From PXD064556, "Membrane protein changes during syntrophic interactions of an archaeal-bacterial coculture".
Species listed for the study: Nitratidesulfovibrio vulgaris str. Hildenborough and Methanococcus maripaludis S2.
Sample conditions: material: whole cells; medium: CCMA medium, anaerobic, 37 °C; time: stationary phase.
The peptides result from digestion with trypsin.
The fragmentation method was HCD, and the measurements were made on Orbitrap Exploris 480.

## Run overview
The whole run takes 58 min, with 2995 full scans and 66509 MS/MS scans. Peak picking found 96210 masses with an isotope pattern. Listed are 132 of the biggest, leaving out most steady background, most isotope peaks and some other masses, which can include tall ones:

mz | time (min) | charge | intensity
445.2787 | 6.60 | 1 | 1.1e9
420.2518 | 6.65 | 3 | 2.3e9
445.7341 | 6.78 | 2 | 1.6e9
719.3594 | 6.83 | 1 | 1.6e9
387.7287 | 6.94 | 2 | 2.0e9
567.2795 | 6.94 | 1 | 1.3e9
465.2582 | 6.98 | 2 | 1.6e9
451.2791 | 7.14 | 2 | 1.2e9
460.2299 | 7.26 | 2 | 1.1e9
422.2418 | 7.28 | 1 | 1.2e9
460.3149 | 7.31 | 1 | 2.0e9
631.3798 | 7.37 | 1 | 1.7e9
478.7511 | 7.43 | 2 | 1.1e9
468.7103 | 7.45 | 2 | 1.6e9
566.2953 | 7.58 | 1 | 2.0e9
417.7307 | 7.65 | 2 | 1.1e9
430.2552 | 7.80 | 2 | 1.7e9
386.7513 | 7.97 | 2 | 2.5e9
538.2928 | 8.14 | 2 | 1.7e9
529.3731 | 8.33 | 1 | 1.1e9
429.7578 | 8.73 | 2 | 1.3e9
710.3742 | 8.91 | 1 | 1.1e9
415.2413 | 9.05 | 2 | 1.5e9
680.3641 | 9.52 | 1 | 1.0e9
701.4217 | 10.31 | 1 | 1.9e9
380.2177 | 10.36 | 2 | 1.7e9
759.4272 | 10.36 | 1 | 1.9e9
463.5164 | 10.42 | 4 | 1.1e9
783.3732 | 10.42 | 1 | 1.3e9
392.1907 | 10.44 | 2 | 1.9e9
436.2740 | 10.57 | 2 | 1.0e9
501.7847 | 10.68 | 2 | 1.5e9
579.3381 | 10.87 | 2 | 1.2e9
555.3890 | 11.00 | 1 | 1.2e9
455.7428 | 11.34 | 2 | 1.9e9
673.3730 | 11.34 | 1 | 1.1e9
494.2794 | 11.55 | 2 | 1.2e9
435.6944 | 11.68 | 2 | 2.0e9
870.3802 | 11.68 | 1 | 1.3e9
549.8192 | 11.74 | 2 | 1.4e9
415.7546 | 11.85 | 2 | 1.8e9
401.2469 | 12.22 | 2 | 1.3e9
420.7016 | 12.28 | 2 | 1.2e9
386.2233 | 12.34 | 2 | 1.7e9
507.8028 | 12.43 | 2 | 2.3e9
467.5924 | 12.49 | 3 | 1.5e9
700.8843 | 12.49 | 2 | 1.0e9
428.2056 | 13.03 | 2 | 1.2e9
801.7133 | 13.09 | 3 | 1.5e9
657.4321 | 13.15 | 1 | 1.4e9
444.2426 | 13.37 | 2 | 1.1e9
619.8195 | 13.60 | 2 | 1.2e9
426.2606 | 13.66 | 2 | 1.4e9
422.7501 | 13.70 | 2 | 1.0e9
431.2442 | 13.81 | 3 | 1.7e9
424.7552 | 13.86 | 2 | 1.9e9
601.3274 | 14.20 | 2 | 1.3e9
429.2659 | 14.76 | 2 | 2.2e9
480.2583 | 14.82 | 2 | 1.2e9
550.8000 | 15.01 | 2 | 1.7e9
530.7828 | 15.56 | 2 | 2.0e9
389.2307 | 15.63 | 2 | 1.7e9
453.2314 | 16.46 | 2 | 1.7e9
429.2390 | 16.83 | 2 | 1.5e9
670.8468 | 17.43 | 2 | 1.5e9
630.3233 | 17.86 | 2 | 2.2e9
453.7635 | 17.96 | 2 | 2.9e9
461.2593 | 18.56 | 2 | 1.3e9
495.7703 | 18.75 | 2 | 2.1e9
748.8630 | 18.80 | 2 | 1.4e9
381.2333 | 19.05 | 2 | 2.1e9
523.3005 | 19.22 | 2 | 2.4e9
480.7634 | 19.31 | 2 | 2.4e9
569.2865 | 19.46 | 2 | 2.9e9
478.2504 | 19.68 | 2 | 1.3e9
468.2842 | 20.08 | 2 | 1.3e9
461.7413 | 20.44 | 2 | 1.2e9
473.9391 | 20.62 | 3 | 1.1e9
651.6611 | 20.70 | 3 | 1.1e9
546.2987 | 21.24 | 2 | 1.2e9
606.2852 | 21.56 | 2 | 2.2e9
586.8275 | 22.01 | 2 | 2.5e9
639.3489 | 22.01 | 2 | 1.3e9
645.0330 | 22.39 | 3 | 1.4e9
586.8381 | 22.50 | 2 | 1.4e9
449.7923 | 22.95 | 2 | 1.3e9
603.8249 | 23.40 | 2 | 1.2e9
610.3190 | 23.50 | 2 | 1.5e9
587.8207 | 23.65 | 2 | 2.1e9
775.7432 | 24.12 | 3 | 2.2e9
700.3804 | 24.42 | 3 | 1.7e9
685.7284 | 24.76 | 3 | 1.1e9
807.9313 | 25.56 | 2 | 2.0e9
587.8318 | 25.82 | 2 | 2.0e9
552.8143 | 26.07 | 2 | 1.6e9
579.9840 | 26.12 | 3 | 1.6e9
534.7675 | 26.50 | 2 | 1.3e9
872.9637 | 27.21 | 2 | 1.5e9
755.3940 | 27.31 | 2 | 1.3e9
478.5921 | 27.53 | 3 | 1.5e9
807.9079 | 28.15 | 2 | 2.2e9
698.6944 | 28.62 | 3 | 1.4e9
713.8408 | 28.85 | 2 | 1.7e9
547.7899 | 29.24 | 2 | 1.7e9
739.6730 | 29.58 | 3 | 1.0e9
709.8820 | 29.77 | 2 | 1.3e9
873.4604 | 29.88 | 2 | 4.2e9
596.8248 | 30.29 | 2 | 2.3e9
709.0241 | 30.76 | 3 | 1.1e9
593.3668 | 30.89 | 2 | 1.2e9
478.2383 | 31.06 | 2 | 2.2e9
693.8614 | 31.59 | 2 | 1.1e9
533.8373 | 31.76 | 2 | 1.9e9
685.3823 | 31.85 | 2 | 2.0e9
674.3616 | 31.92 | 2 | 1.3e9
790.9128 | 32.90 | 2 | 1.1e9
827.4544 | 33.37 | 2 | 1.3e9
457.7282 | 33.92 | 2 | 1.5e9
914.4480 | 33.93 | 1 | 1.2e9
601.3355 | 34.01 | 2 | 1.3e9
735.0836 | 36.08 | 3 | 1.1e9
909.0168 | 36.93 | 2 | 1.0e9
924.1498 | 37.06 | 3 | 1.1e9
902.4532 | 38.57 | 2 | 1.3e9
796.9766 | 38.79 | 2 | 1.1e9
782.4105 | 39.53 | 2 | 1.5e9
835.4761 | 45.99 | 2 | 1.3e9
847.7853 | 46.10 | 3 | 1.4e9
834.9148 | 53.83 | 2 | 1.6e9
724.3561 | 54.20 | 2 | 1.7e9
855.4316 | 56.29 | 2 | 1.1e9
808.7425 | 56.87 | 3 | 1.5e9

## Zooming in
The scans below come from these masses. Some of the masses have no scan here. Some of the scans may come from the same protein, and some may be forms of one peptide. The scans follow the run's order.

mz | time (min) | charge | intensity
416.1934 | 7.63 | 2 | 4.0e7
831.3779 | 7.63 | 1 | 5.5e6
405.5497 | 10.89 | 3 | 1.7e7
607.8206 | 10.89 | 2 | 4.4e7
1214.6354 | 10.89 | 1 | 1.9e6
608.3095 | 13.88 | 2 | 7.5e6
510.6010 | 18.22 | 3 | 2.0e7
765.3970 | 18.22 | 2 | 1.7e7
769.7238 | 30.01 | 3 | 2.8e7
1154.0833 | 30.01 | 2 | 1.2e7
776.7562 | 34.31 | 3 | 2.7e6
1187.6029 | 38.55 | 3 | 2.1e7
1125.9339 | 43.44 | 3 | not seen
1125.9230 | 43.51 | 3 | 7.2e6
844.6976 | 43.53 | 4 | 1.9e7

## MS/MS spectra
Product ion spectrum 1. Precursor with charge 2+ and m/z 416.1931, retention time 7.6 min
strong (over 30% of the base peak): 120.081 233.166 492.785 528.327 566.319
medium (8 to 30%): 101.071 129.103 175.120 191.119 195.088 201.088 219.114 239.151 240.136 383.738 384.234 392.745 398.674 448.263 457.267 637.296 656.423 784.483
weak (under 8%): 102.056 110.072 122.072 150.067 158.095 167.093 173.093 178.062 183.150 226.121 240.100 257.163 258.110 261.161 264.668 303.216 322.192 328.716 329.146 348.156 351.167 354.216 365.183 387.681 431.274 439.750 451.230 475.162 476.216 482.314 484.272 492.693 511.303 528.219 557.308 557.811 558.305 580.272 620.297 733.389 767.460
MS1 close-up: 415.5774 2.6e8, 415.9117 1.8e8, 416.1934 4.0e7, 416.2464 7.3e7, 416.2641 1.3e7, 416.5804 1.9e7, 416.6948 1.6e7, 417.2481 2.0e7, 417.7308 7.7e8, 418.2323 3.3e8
Best match: GHGEEFR [almost certain, 99%]
Protein: Acetyl-coenzyme A carboxylase carboxyl transferase subunits beta/alpha (DVU_2225, Q729X2, Nitratidesulfovibrio vulgaris)
Assigned peaks: {"y1": 175.120, "y2": 322.192, "y3": 451.230, "y4": 580.272, "y5": 637.296, "y6^2+": 387.681, "b2": 195.088, "y1-NH3": 158.095, "a2": 167.093, "immonium E": 102.056, "immonium H": 110.072, "immonium F": 120.081}
Probably co-isolated: IFAEQKPQKR/3 at m/z 415.58, with b2 261.161, y2 303.216, y3 431.274, y4 528.327, y5 656.423, y6 784.483

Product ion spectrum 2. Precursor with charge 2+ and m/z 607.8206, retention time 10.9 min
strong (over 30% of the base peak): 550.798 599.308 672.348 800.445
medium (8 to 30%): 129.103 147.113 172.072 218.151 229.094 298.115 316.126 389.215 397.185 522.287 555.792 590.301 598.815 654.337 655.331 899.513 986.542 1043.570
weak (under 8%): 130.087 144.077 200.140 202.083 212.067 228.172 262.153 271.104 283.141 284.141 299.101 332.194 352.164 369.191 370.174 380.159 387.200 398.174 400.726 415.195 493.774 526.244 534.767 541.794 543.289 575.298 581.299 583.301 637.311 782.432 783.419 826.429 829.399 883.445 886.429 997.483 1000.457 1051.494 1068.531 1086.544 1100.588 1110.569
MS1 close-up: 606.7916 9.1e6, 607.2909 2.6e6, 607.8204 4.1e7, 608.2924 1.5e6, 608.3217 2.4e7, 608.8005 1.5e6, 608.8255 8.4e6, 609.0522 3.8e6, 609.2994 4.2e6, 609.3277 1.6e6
Best match: NGGSVKPWGNAK [almost certain, 99%]
Protein: Acetyl-coenzyme A carboxylase carboxyl transferase subunits beta/alpha (DVU_2225, Q729X2, Nitratidesulfovibrio vulgaris)
Assigned peaks: {"y1": 147.113, "y2": 218.151, "y3": 332.194, "y4": 389.215, "y5": 575.298, "y6": 672.348, "y7": 800.445, "y7^2+": 400.726, "y8": 899.513, "y9": 986.542, "y9^2+": 493.774, "y10": 1043.570, "y10^2+": 522.287, "y11": 1100.588, "y11^2+": 550.798, "b2": 172.072, "b3": 229.094, "b4": 316.126, "b5": 415.195, "b6": 543.289, "b8": 826.429, "b9": 883.445, "b10": 997.483, "b11": 1068.531, "b11^2+": 534.767, "y1-H2O": 129.103, "y1-NH3": 130.087, "y2-H2O": 200.140, "y7-NH3": 783.419, "y11-H2O^2+": 541.794, "b3-NH3": 212.067, "b4-H2O": 298.115, "b4-NH3": 299.101, "b5-H2O": 397.185, "b11-NH3": 1051.494, "a2": 144.077, "a5": 387.200, "p-H2O^2+": 598.815, "p-NH3^2+": 599.308, "GGS internal": 202.083, "VK internal": 228.172, "PW internal": 284.141, "PWGNA internal": 526.244}

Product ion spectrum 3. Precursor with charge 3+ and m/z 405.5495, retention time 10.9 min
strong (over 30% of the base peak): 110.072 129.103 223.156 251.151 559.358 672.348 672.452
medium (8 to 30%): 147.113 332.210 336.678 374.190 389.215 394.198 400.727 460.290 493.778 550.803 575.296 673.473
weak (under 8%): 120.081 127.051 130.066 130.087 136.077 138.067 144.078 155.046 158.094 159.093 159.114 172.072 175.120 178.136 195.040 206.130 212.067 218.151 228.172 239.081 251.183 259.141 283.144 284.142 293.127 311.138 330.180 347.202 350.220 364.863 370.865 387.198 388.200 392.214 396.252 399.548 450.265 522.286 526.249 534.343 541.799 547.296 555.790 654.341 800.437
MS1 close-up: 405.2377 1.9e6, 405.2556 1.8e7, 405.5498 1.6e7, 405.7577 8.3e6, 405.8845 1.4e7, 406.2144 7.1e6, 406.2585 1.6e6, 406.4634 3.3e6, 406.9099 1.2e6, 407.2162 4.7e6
Same neutral mass as scan 2, in a different charge state and at about the same time. Recurring here: that scan's y4, y5, y6, y7, y7^2+, y9^2+, y10^2+ and y11^2+.
Best match: NGGSVKPWGNAK [almost certain, 99%]
Protein: Acetyl-coenzyme A carboxylase carboxyl transferase subunits beta/alpha (DVU_2225, Q729X2, Nitratidesulfovibrio vulgaris)
Assigned peaks: {"y1": 147.113, "y2": 218.151, "y4": 389.215, "y5": 575.296, "y6": 672.348, "y6^2+": 336.678, "y7": 800.437, "y7^2+": 400.727, "y8^2+": 450.265, "y9^2+": 493.778, "y10^2+": 522.286, "y11^2+": 550.803, "b2": 172.072, "y1-H2O": 129.103, "y1-NH3": 130.087, "y7-NH3^2+": 392.214, "y11-H2O^2+": 541.799, "b2-NH3": 155.046, "b3-NH3": 212.067, "b11-NH3^2+": 526.249, "a2": 144.078, "p-H2O^3+": 399.548, "immonium W": 159.093}

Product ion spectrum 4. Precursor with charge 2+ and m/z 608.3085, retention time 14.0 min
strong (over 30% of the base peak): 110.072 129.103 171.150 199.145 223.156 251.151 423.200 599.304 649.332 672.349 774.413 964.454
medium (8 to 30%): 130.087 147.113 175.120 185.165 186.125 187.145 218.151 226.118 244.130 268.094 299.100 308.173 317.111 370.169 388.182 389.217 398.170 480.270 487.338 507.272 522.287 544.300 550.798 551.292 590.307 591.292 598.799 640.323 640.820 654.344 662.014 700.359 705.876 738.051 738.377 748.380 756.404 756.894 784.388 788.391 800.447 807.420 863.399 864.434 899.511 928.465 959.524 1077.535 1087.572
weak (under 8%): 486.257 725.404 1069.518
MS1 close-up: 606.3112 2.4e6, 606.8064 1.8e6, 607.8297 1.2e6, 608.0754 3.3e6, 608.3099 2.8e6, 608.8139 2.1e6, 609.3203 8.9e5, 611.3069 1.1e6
Relative to scan 3, this peptide measures about 0.98 Da heavier. Shared peaks include scan 3's y1, y2, y4, y6, y7, y10^2+ and y11^2+.
Best match: N[Deamidated]GGSVKPWGNAK [almost certain, 99%]
Protein: Acetyl-coenzyme A carboxylase carboxyl transferase subunits beta/alpha (DVU_2225, Q729X2, Nitratidesulfovibrio vulgaris)
Assigned peaks: {"y1": 147.113, "y2": 218.151, "y4": 389.217, "y6": 672.349, "y7": 800.447, "y8": 899.511, "y10^2+": 522.287, "y11^2+": 550.798, "b4": 317.111, "b11": 1069.518, "y1-H2O": 129.103, "y1-NH3": 130.087, "b4-H2O": 299.100, "b5-H2O": 398.170, "p-H2O^2+": 599.304, "GSV-H2O internal": 226.118, "GSV internal": 244.130}

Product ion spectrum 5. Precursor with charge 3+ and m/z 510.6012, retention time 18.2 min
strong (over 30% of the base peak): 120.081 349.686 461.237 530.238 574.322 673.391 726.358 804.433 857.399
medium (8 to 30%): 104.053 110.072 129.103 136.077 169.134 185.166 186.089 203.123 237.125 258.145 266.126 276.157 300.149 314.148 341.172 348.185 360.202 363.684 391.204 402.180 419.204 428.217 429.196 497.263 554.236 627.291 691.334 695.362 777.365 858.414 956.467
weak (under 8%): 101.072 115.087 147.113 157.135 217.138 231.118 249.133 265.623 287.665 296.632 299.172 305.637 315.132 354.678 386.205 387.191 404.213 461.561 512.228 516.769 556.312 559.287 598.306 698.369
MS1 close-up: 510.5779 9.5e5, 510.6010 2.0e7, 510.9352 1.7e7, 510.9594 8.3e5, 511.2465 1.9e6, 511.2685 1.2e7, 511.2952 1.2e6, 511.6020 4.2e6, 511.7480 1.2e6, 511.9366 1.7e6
Best match: TYHQPVMVIGQEK [almost certain, 99%]
Protein: Acetyl-coenzyme A carboxylase carboxyl transferase subunits beta/alpha (DVU_2225, Q729X2, Nitratidesulfovibrio vulgaris)
Assigned peaks: {"y1": 147.113, "y2": 276.157, "y3": 404.213, "y4": 461.237, "y5": 574.322, "y5^2+": 287.665, "y6": 673.391, "y7": 804.433, "b3": 402.180, "b4": 530.238, "b4^2+": 265.623, "b5": 627.291, "b5^2+": 314.148, "b6": 726.358, "b6^2+": 363.684, "b7": 857.399, "b8": 956.467, "y1-H2O": 129.103, "y2-H2O": 258.145, "y3-H2O": 386.205, "y3-NH3": 387.191, "y5-H2O": 556.312, "b4-H2O": 512.228, "b5-NH3^2+": 305.637, "b6-H2O^2+": 354.678, "a2": 237.125, "a6": 698.369, "GQ internal": 186.089, "VM-CO internal": 203.123, "VM internal": 231.118, "HQ internal": 266.126, "IGQ internal": 299.172, "GQE internal": 315.132, "IGQE internal": 428.217, "immonium Q": 101.072, "immonium M": 104.053, "immonium H": 110.072, "immonium Y": 136.077}

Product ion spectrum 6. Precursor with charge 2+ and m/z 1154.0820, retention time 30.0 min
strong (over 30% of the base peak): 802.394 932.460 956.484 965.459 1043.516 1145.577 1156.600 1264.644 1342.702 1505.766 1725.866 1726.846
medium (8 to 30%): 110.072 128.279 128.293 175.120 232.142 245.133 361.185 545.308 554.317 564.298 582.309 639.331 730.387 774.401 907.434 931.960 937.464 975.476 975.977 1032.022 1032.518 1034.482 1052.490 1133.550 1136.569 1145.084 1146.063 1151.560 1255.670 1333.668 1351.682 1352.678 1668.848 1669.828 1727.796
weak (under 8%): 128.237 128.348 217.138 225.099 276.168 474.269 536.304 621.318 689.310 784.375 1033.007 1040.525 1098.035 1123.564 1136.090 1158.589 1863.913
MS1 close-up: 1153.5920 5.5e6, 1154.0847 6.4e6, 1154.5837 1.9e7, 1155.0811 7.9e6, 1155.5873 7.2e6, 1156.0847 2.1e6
Best match: LMLSHGYYSVISPEGGAAIEGR [almost certain, 99%]
Protein: Acetyl-coenzyme A carboxylase carboxyl transferase subunits beta/alpha (DVU_2225, Q729X2, Nitratidesulfovibrio vulgaris)
Assigned peaks: {"y1": 175.120, "y2": 232.142, "y3": 361.185, "y4": 474.269, "y5": 545.308, "y8": 730.387, "y10": 956.484, "y11": 1043.516, "y12": 1156.600, "y13": 1255.670, "y14": 1342.702, "y15": 1505.766, "y17": 1725.866, "y18^2+": 931.960, "y19^2+": 975.476, "y20^2+": 1032.022, "b2": 245.133, "b5": 582.309, "b6": 639.331, "b7": 802.394, "b8": 965.459, "b9": 1052.490, "b10": 1151.560, "b11": 1264.644, "b12": 1351.682, "b5-H2O": 564.298, "b6-H2O": 621.318, "b9-H2O": 1034.482, "b10-H2O": 1133.550, "b12-H2O": 1333.668, "a2": 217.138, "a5": 554.317, "a7": 774.401, "a8": 937.464, "a10": 1123.564, "p-H2O^2+": 1145.084, "p-NH3^2+": 1145.577, "SH internal": 225.099, "immonium H": 110.072, "y18^2+ M+1": 932.460, "y19^2+ M+1": 975.977, "y20^2+ M+1": 1032.518, "b12 M+1": 1352.678}

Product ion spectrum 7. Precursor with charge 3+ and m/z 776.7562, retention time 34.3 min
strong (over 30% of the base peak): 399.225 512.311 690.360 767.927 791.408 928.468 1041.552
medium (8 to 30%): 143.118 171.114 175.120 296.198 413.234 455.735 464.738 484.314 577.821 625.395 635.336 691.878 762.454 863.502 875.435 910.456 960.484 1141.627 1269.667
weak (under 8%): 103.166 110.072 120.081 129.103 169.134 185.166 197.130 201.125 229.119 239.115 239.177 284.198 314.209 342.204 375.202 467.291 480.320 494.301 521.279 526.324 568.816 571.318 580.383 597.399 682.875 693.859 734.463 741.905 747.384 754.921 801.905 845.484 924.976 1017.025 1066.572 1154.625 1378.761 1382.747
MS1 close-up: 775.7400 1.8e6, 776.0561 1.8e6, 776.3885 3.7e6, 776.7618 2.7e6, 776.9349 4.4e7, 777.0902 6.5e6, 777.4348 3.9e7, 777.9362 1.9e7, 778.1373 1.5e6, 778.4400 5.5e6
Best match: VPVIAVFSEGGSGGAEAIGLADRR [highly likely, 90%]
Protein: Acetyl-coenzyme A carboxylase carboxyl transferase subunits beta/alpha (DVU_2225, Q729X2, Nitratidesulfovibrio vulgaris)
Assigned peaks: {"y1": 175.120, "y15^2+": 693.859, "y17^2+": 801.905, "y18^2+": 875.435, "y19^2+": 924.976, "y20^2+": 960.484, "y21^2+": 1017.025, "y22^2+": 1066.572, "b2": 197.130, "b3": 296.198, "b5": 480.320, "a2": 169.134, "immonium F": 120.081}
Probably co-isolated: AVLDLLHTPAFAER/2 at m/z 776.93, with b2 171.114, b3 284.198, y3 375.202, b4 399.225, b5 512.311, b6 625.395, y6 690.360, b7 762.454, y7 791.408, b8 863.502, y8 928.468, y9 1041.552, y11 1269.667, y12 1382.747

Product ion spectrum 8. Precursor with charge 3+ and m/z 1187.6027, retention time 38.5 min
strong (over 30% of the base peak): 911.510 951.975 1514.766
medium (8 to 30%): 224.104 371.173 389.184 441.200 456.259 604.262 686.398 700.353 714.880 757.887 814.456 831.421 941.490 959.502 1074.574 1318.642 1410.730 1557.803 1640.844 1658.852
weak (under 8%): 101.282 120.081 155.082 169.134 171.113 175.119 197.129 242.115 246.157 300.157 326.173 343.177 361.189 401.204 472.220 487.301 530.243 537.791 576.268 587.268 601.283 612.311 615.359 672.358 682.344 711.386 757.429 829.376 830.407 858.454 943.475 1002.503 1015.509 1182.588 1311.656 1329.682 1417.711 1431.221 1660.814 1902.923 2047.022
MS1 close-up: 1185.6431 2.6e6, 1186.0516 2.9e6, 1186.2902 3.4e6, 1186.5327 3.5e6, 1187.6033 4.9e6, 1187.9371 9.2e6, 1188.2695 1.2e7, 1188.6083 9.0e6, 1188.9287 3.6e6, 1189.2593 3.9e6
Best match: VAETEGIPIHTYVFTPGSFPVEDYPGAAQQIAR [almost certain, 99%]
Protein: Acetyl-coenzyme A carboxylase carboxyl transferase subunits beta/alpha (DVU_2225, Q729X2, Nitratidesulfovibrio vulgaris)
Assigned peaks: {"y1": 175.119, "y2": 246.157, "y4": 487.301, "y5": 615.359, "y6": 686.398, "y7": 757.429, "y8": 814.456, "y9": 911.510, "y9^2+": 456.259, "y10": 1074.574, "y10^2+": 537.791, "y12": 1318.642, "y13": 1417.711, "y14": 1514.766, "y14^2+": 757.887, "y15^2+": 831.421, "y18^2+": 951.975, "y19^2+": 1002.503, "y26^2+": 1431.221, "b2": 171.113, "b3": 300.157, "b4": 401.204, "b5": 530.243, "b6": 587.268, "b7": 700.353, "b12": 1311.656, "b13": 1410.730, "b14": 1557.803, "b15": 1658.852, "b19": 2047.022, "b7-H2O": 682.344, "b15-H2O": 1640.844, "a7": 672.358, "PG internal": 155.082, "PV-CO internal": 169.134, "PV internal": 197.129, "PGS-H2O internal": 224.104, "PGS internal": 242.115, "PVE internal": 326.173, "PGSF internal": 389.184, "PVED internal": 441.200, "PVEDY internal": 604.262, "PIHTYV internal": 711.386, "immonium F": 120.081}

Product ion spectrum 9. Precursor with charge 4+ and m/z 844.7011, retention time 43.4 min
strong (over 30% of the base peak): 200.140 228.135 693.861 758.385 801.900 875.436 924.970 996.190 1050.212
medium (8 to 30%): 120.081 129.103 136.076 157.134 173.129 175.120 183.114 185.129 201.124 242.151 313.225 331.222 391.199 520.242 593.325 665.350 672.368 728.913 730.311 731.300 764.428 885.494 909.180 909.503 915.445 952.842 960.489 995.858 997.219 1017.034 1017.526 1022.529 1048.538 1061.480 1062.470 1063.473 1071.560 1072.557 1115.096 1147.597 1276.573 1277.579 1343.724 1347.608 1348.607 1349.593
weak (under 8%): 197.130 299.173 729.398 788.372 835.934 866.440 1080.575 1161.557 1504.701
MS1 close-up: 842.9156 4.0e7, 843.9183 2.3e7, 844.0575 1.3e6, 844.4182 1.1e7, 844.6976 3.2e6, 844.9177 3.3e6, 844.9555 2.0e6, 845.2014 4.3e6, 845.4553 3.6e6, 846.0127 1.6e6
Relative to scan 7, this peptide measures about 1047.53 Da heavier. The peaks in common include scan 7's y1, y15^2+, y17^2+, y18^2+, y19^2+, y20^2+ and y21^2+. Moved by the same mass: scan 7's b3 to 1343.724 (b12 here).
Best match: NLYEMAGLRVPVIAVFSEGGSGGAEAIGLADRR [almost certain, 99%]
Protein: Acetyl-coenzyme A carboxylase carboxyl transferase subunits beta/alpha (DVU_2225, Q729X2, Nitratidesulfovibrio vulgaris)
Assigned peaks: {"y1": 175.120, "y2": 331.222, "y12^2+": 593.325, "y14^2+": 665.350, "y15^2+": 693.861, "y16^2+": 758.385, "y17^2+": 801.900, "y18^2+": 875.436, "y19^2+": 924.970, "y20^2+": 960.489, "y21^2+": 1017.034, "y23^2+": 1115.096, "y27^3+": 885.494, "y28^3+": 909.180, "y29^3+": 952.842, "y30^3+": 995.858, "y31^3+": 1050.212, "b2": 228.135, "b3": 391.199, "b4": 520.242, "b9": 1048.538, "b10": 1147.597, "b12": 1343.724, "b12^2+": 672.368, "b13^2+": 728.913, "b14^2+": 764.428, "y18-H2O^2+": 866.440, "a2": 200.140, "IA-CO internal": 157.134, "IA internal": 185.129, "VP internal": 197.130, "AGL internal": 242.151, "immonium F": 120.081, "immonium Y": 136.076, "y30^3+ M+1": 996.190, "y21^2+ M+1": 1017.526}

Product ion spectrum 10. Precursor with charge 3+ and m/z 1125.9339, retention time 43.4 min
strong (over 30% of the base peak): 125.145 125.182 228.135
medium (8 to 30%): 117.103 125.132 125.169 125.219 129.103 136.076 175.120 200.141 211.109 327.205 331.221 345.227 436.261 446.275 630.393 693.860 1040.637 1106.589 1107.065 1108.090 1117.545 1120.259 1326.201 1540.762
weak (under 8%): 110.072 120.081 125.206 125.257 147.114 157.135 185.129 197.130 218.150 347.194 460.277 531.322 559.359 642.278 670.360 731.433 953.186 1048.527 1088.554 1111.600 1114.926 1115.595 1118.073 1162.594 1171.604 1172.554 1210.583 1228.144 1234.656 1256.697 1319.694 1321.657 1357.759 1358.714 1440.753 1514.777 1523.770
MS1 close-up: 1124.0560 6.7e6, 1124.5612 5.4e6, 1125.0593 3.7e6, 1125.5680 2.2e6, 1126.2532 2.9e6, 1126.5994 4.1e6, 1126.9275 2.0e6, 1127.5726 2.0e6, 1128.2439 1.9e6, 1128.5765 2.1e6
Same neutral mass as scan 9, in a different charge state and at about the same time. Recurring here: that scan's b2, b9, y1, y2 and y15^2+.
Best match: NLYEMAGLRVPVIAVFSEGGSGGAEAIGLADRR [about even, 60%]; alternatively another sequence or form [about even, 40%]
Protein: Acetyl-coenzyme A carboxylase carboxyl transferase subunits beta/alpha (DVU_2225, Q729X2, Nitratidesulfovibrio vulgaris), if the peptide is right
Assigned peaks: {"y1": 175.120, "y2": 331.221, "y8^2+": 436.261, "y15^2+": 693.860, "b2": 228.135, "b9": 1048.527, "y6-NH3": 670.360, "y11-NH3": 1111.600, "b2-NH3": 211.109, "b31-NH3^2+": 1514.777, "a2": 200.141, "p-NH3^3+": 1120.259, "immonium F": 120.081, "immonium Y": 136.076}

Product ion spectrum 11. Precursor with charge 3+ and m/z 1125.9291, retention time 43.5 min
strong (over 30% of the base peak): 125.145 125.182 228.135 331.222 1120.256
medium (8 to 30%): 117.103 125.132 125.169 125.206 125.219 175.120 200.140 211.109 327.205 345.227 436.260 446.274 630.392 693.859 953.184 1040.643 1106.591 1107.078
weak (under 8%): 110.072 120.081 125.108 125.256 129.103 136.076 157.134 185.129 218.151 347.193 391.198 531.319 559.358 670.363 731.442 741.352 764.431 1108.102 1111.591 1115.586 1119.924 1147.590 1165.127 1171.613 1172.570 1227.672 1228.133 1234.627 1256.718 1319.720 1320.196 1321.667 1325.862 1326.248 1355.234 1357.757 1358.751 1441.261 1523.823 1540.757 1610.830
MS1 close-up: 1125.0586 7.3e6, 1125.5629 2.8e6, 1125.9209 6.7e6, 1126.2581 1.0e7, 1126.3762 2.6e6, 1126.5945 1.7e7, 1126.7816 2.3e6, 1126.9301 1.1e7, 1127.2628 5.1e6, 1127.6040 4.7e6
Same neutral mass as scan 9, at another charge and at about the same time. Recurring here: that scan's b2, b3, b10, b14^2+, y1, y2 and y15^2+.
Best match: NLYEMAGLRVPVIAVFSEGGSGGAEAIGLADRR [highly likely, 90%]
Protein: Acetyl-coenzyme A carboxylase carboxyl transferase subunits beta/alpha (DVU_2225, Q729X2, Nitratidesulfovibrio vulgaris)
Assigned peaks: {"y1": 175.120, "y2": 331.222, "y8^2+": 436.260, "y15^2+": 693.859, "b2": 228.135, "b3": 391.198, "b10": 1147.590, "b14^2+": 764.431, "y6-NH3": 670.363, "y11-NH3": 1111.591, "b2-NH3": 211.109, "a2": 200.140, "p-H2O^3+": 1119.924, "p-NH3^3+": 1120.256, "IA-CO internal": 157.134, "IA internal": 185.129, "immonium F": 120.081, "immonium Y": 136.076}

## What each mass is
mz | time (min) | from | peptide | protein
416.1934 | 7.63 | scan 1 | GHGEEFR | Acetyl-coenzyme A carboxylase carboxyl transferase subunits beta/alpha (Q729X2)
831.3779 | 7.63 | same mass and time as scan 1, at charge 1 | GHGEEFR | Acetyl-coenzyme A carboxylase carboxyl transferase subunits beta/alpha (Q729X2)
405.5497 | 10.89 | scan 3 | NGGSVKPWGNAK | Acetyl-coenzyme A carboxylase carboxyl transferase subunits beta/alpha (Q729X2)
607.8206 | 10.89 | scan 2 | NGGSVKPWGNAK | Acetyl-coenzyme A carboxylase carboxyl transferase subunits beta/alpha (Q729X2)
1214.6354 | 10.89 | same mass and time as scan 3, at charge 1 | NGGSVKPWGNAK | Acetyl-coenzyme A carboxylase carboxyl transferase subunits beta/alpha (Q729X2)
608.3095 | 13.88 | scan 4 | N[Deamidated]GGSVKPWGNAK | Acetyl-coenzyme A carboxylase carboxyl transferase subunits beta/alpha (Q729X2)
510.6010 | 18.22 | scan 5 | TYHQPVMVIGQEK | Acetyl-coenzyme A carboxylase carboxyl transferase subunits beta/alpha (Q729X2)
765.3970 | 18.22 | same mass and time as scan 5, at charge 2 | TYHQPVMVIGQEK | Acetyl-coenzyme A carboxylase carboxyl transferase subunits beta/alpha (Q729X2)
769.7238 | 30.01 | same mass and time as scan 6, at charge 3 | LMLSHGYYSVISPEGGAAIEGR | Acetyl-coenzyme A carboxylase carboxyl transferase subunits beta/alpha (Q729X2)
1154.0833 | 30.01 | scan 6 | LMLSHGYYSVISPEGGAAIEGR | Acetyl-coenzyme A carboxylase carboxyl transferase subunits beta/alpha (Q729X2)
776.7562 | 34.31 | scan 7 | VPVIAVFSEGGSGGAEAIGLADRR | Acetyl-coenzyme A carboxylase carboxyl transferase subunits beta/alpha (Q729X2)
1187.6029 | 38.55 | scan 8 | VAETEGIPIHTYVFTPGSFPVEDYPGAAQQIAR | Acetyl-coenzyme A carboxylase carboxyl transferase subunits beta/alpha (Q729X2)
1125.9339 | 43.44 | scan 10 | NLYEMAGLRVPVIAVFSEGGSGGAEAIGLADRR (uncertain) | Acetyl-coenzyme A carboxylase carboxyl transferase subunits beta/alpha (Q729X2), if the peptide is right
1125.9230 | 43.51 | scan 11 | NLYEMAGLRVPVIAVFSEGGSGGAEAIGLADRR | Acetyl-coenzyme A carboxylase carboxyl transferase subunits beta/alpha (Q729X2)
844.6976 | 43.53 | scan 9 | NLYEMAGLRVPVIAVFSEGGSGGAEAIGLADRR | Acetyl-coenzyme A carboxylase carboxyl transferase subunits beta/alpha (Q729X2)

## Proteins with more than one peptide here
- Scans 1, 2, 3, 4, 5, 6, 7, 8, 9 and 11: 7 peptides of Acetyl-coenzyme A carboxylase carboxyl transferase subunits beta/alpha (DVU_2225, Q729X2, Nitratidesulfovibrio vulgaris). These scans cover residues 130-161 and 168-255 of its 751 residues. Scan 10 may belong here too.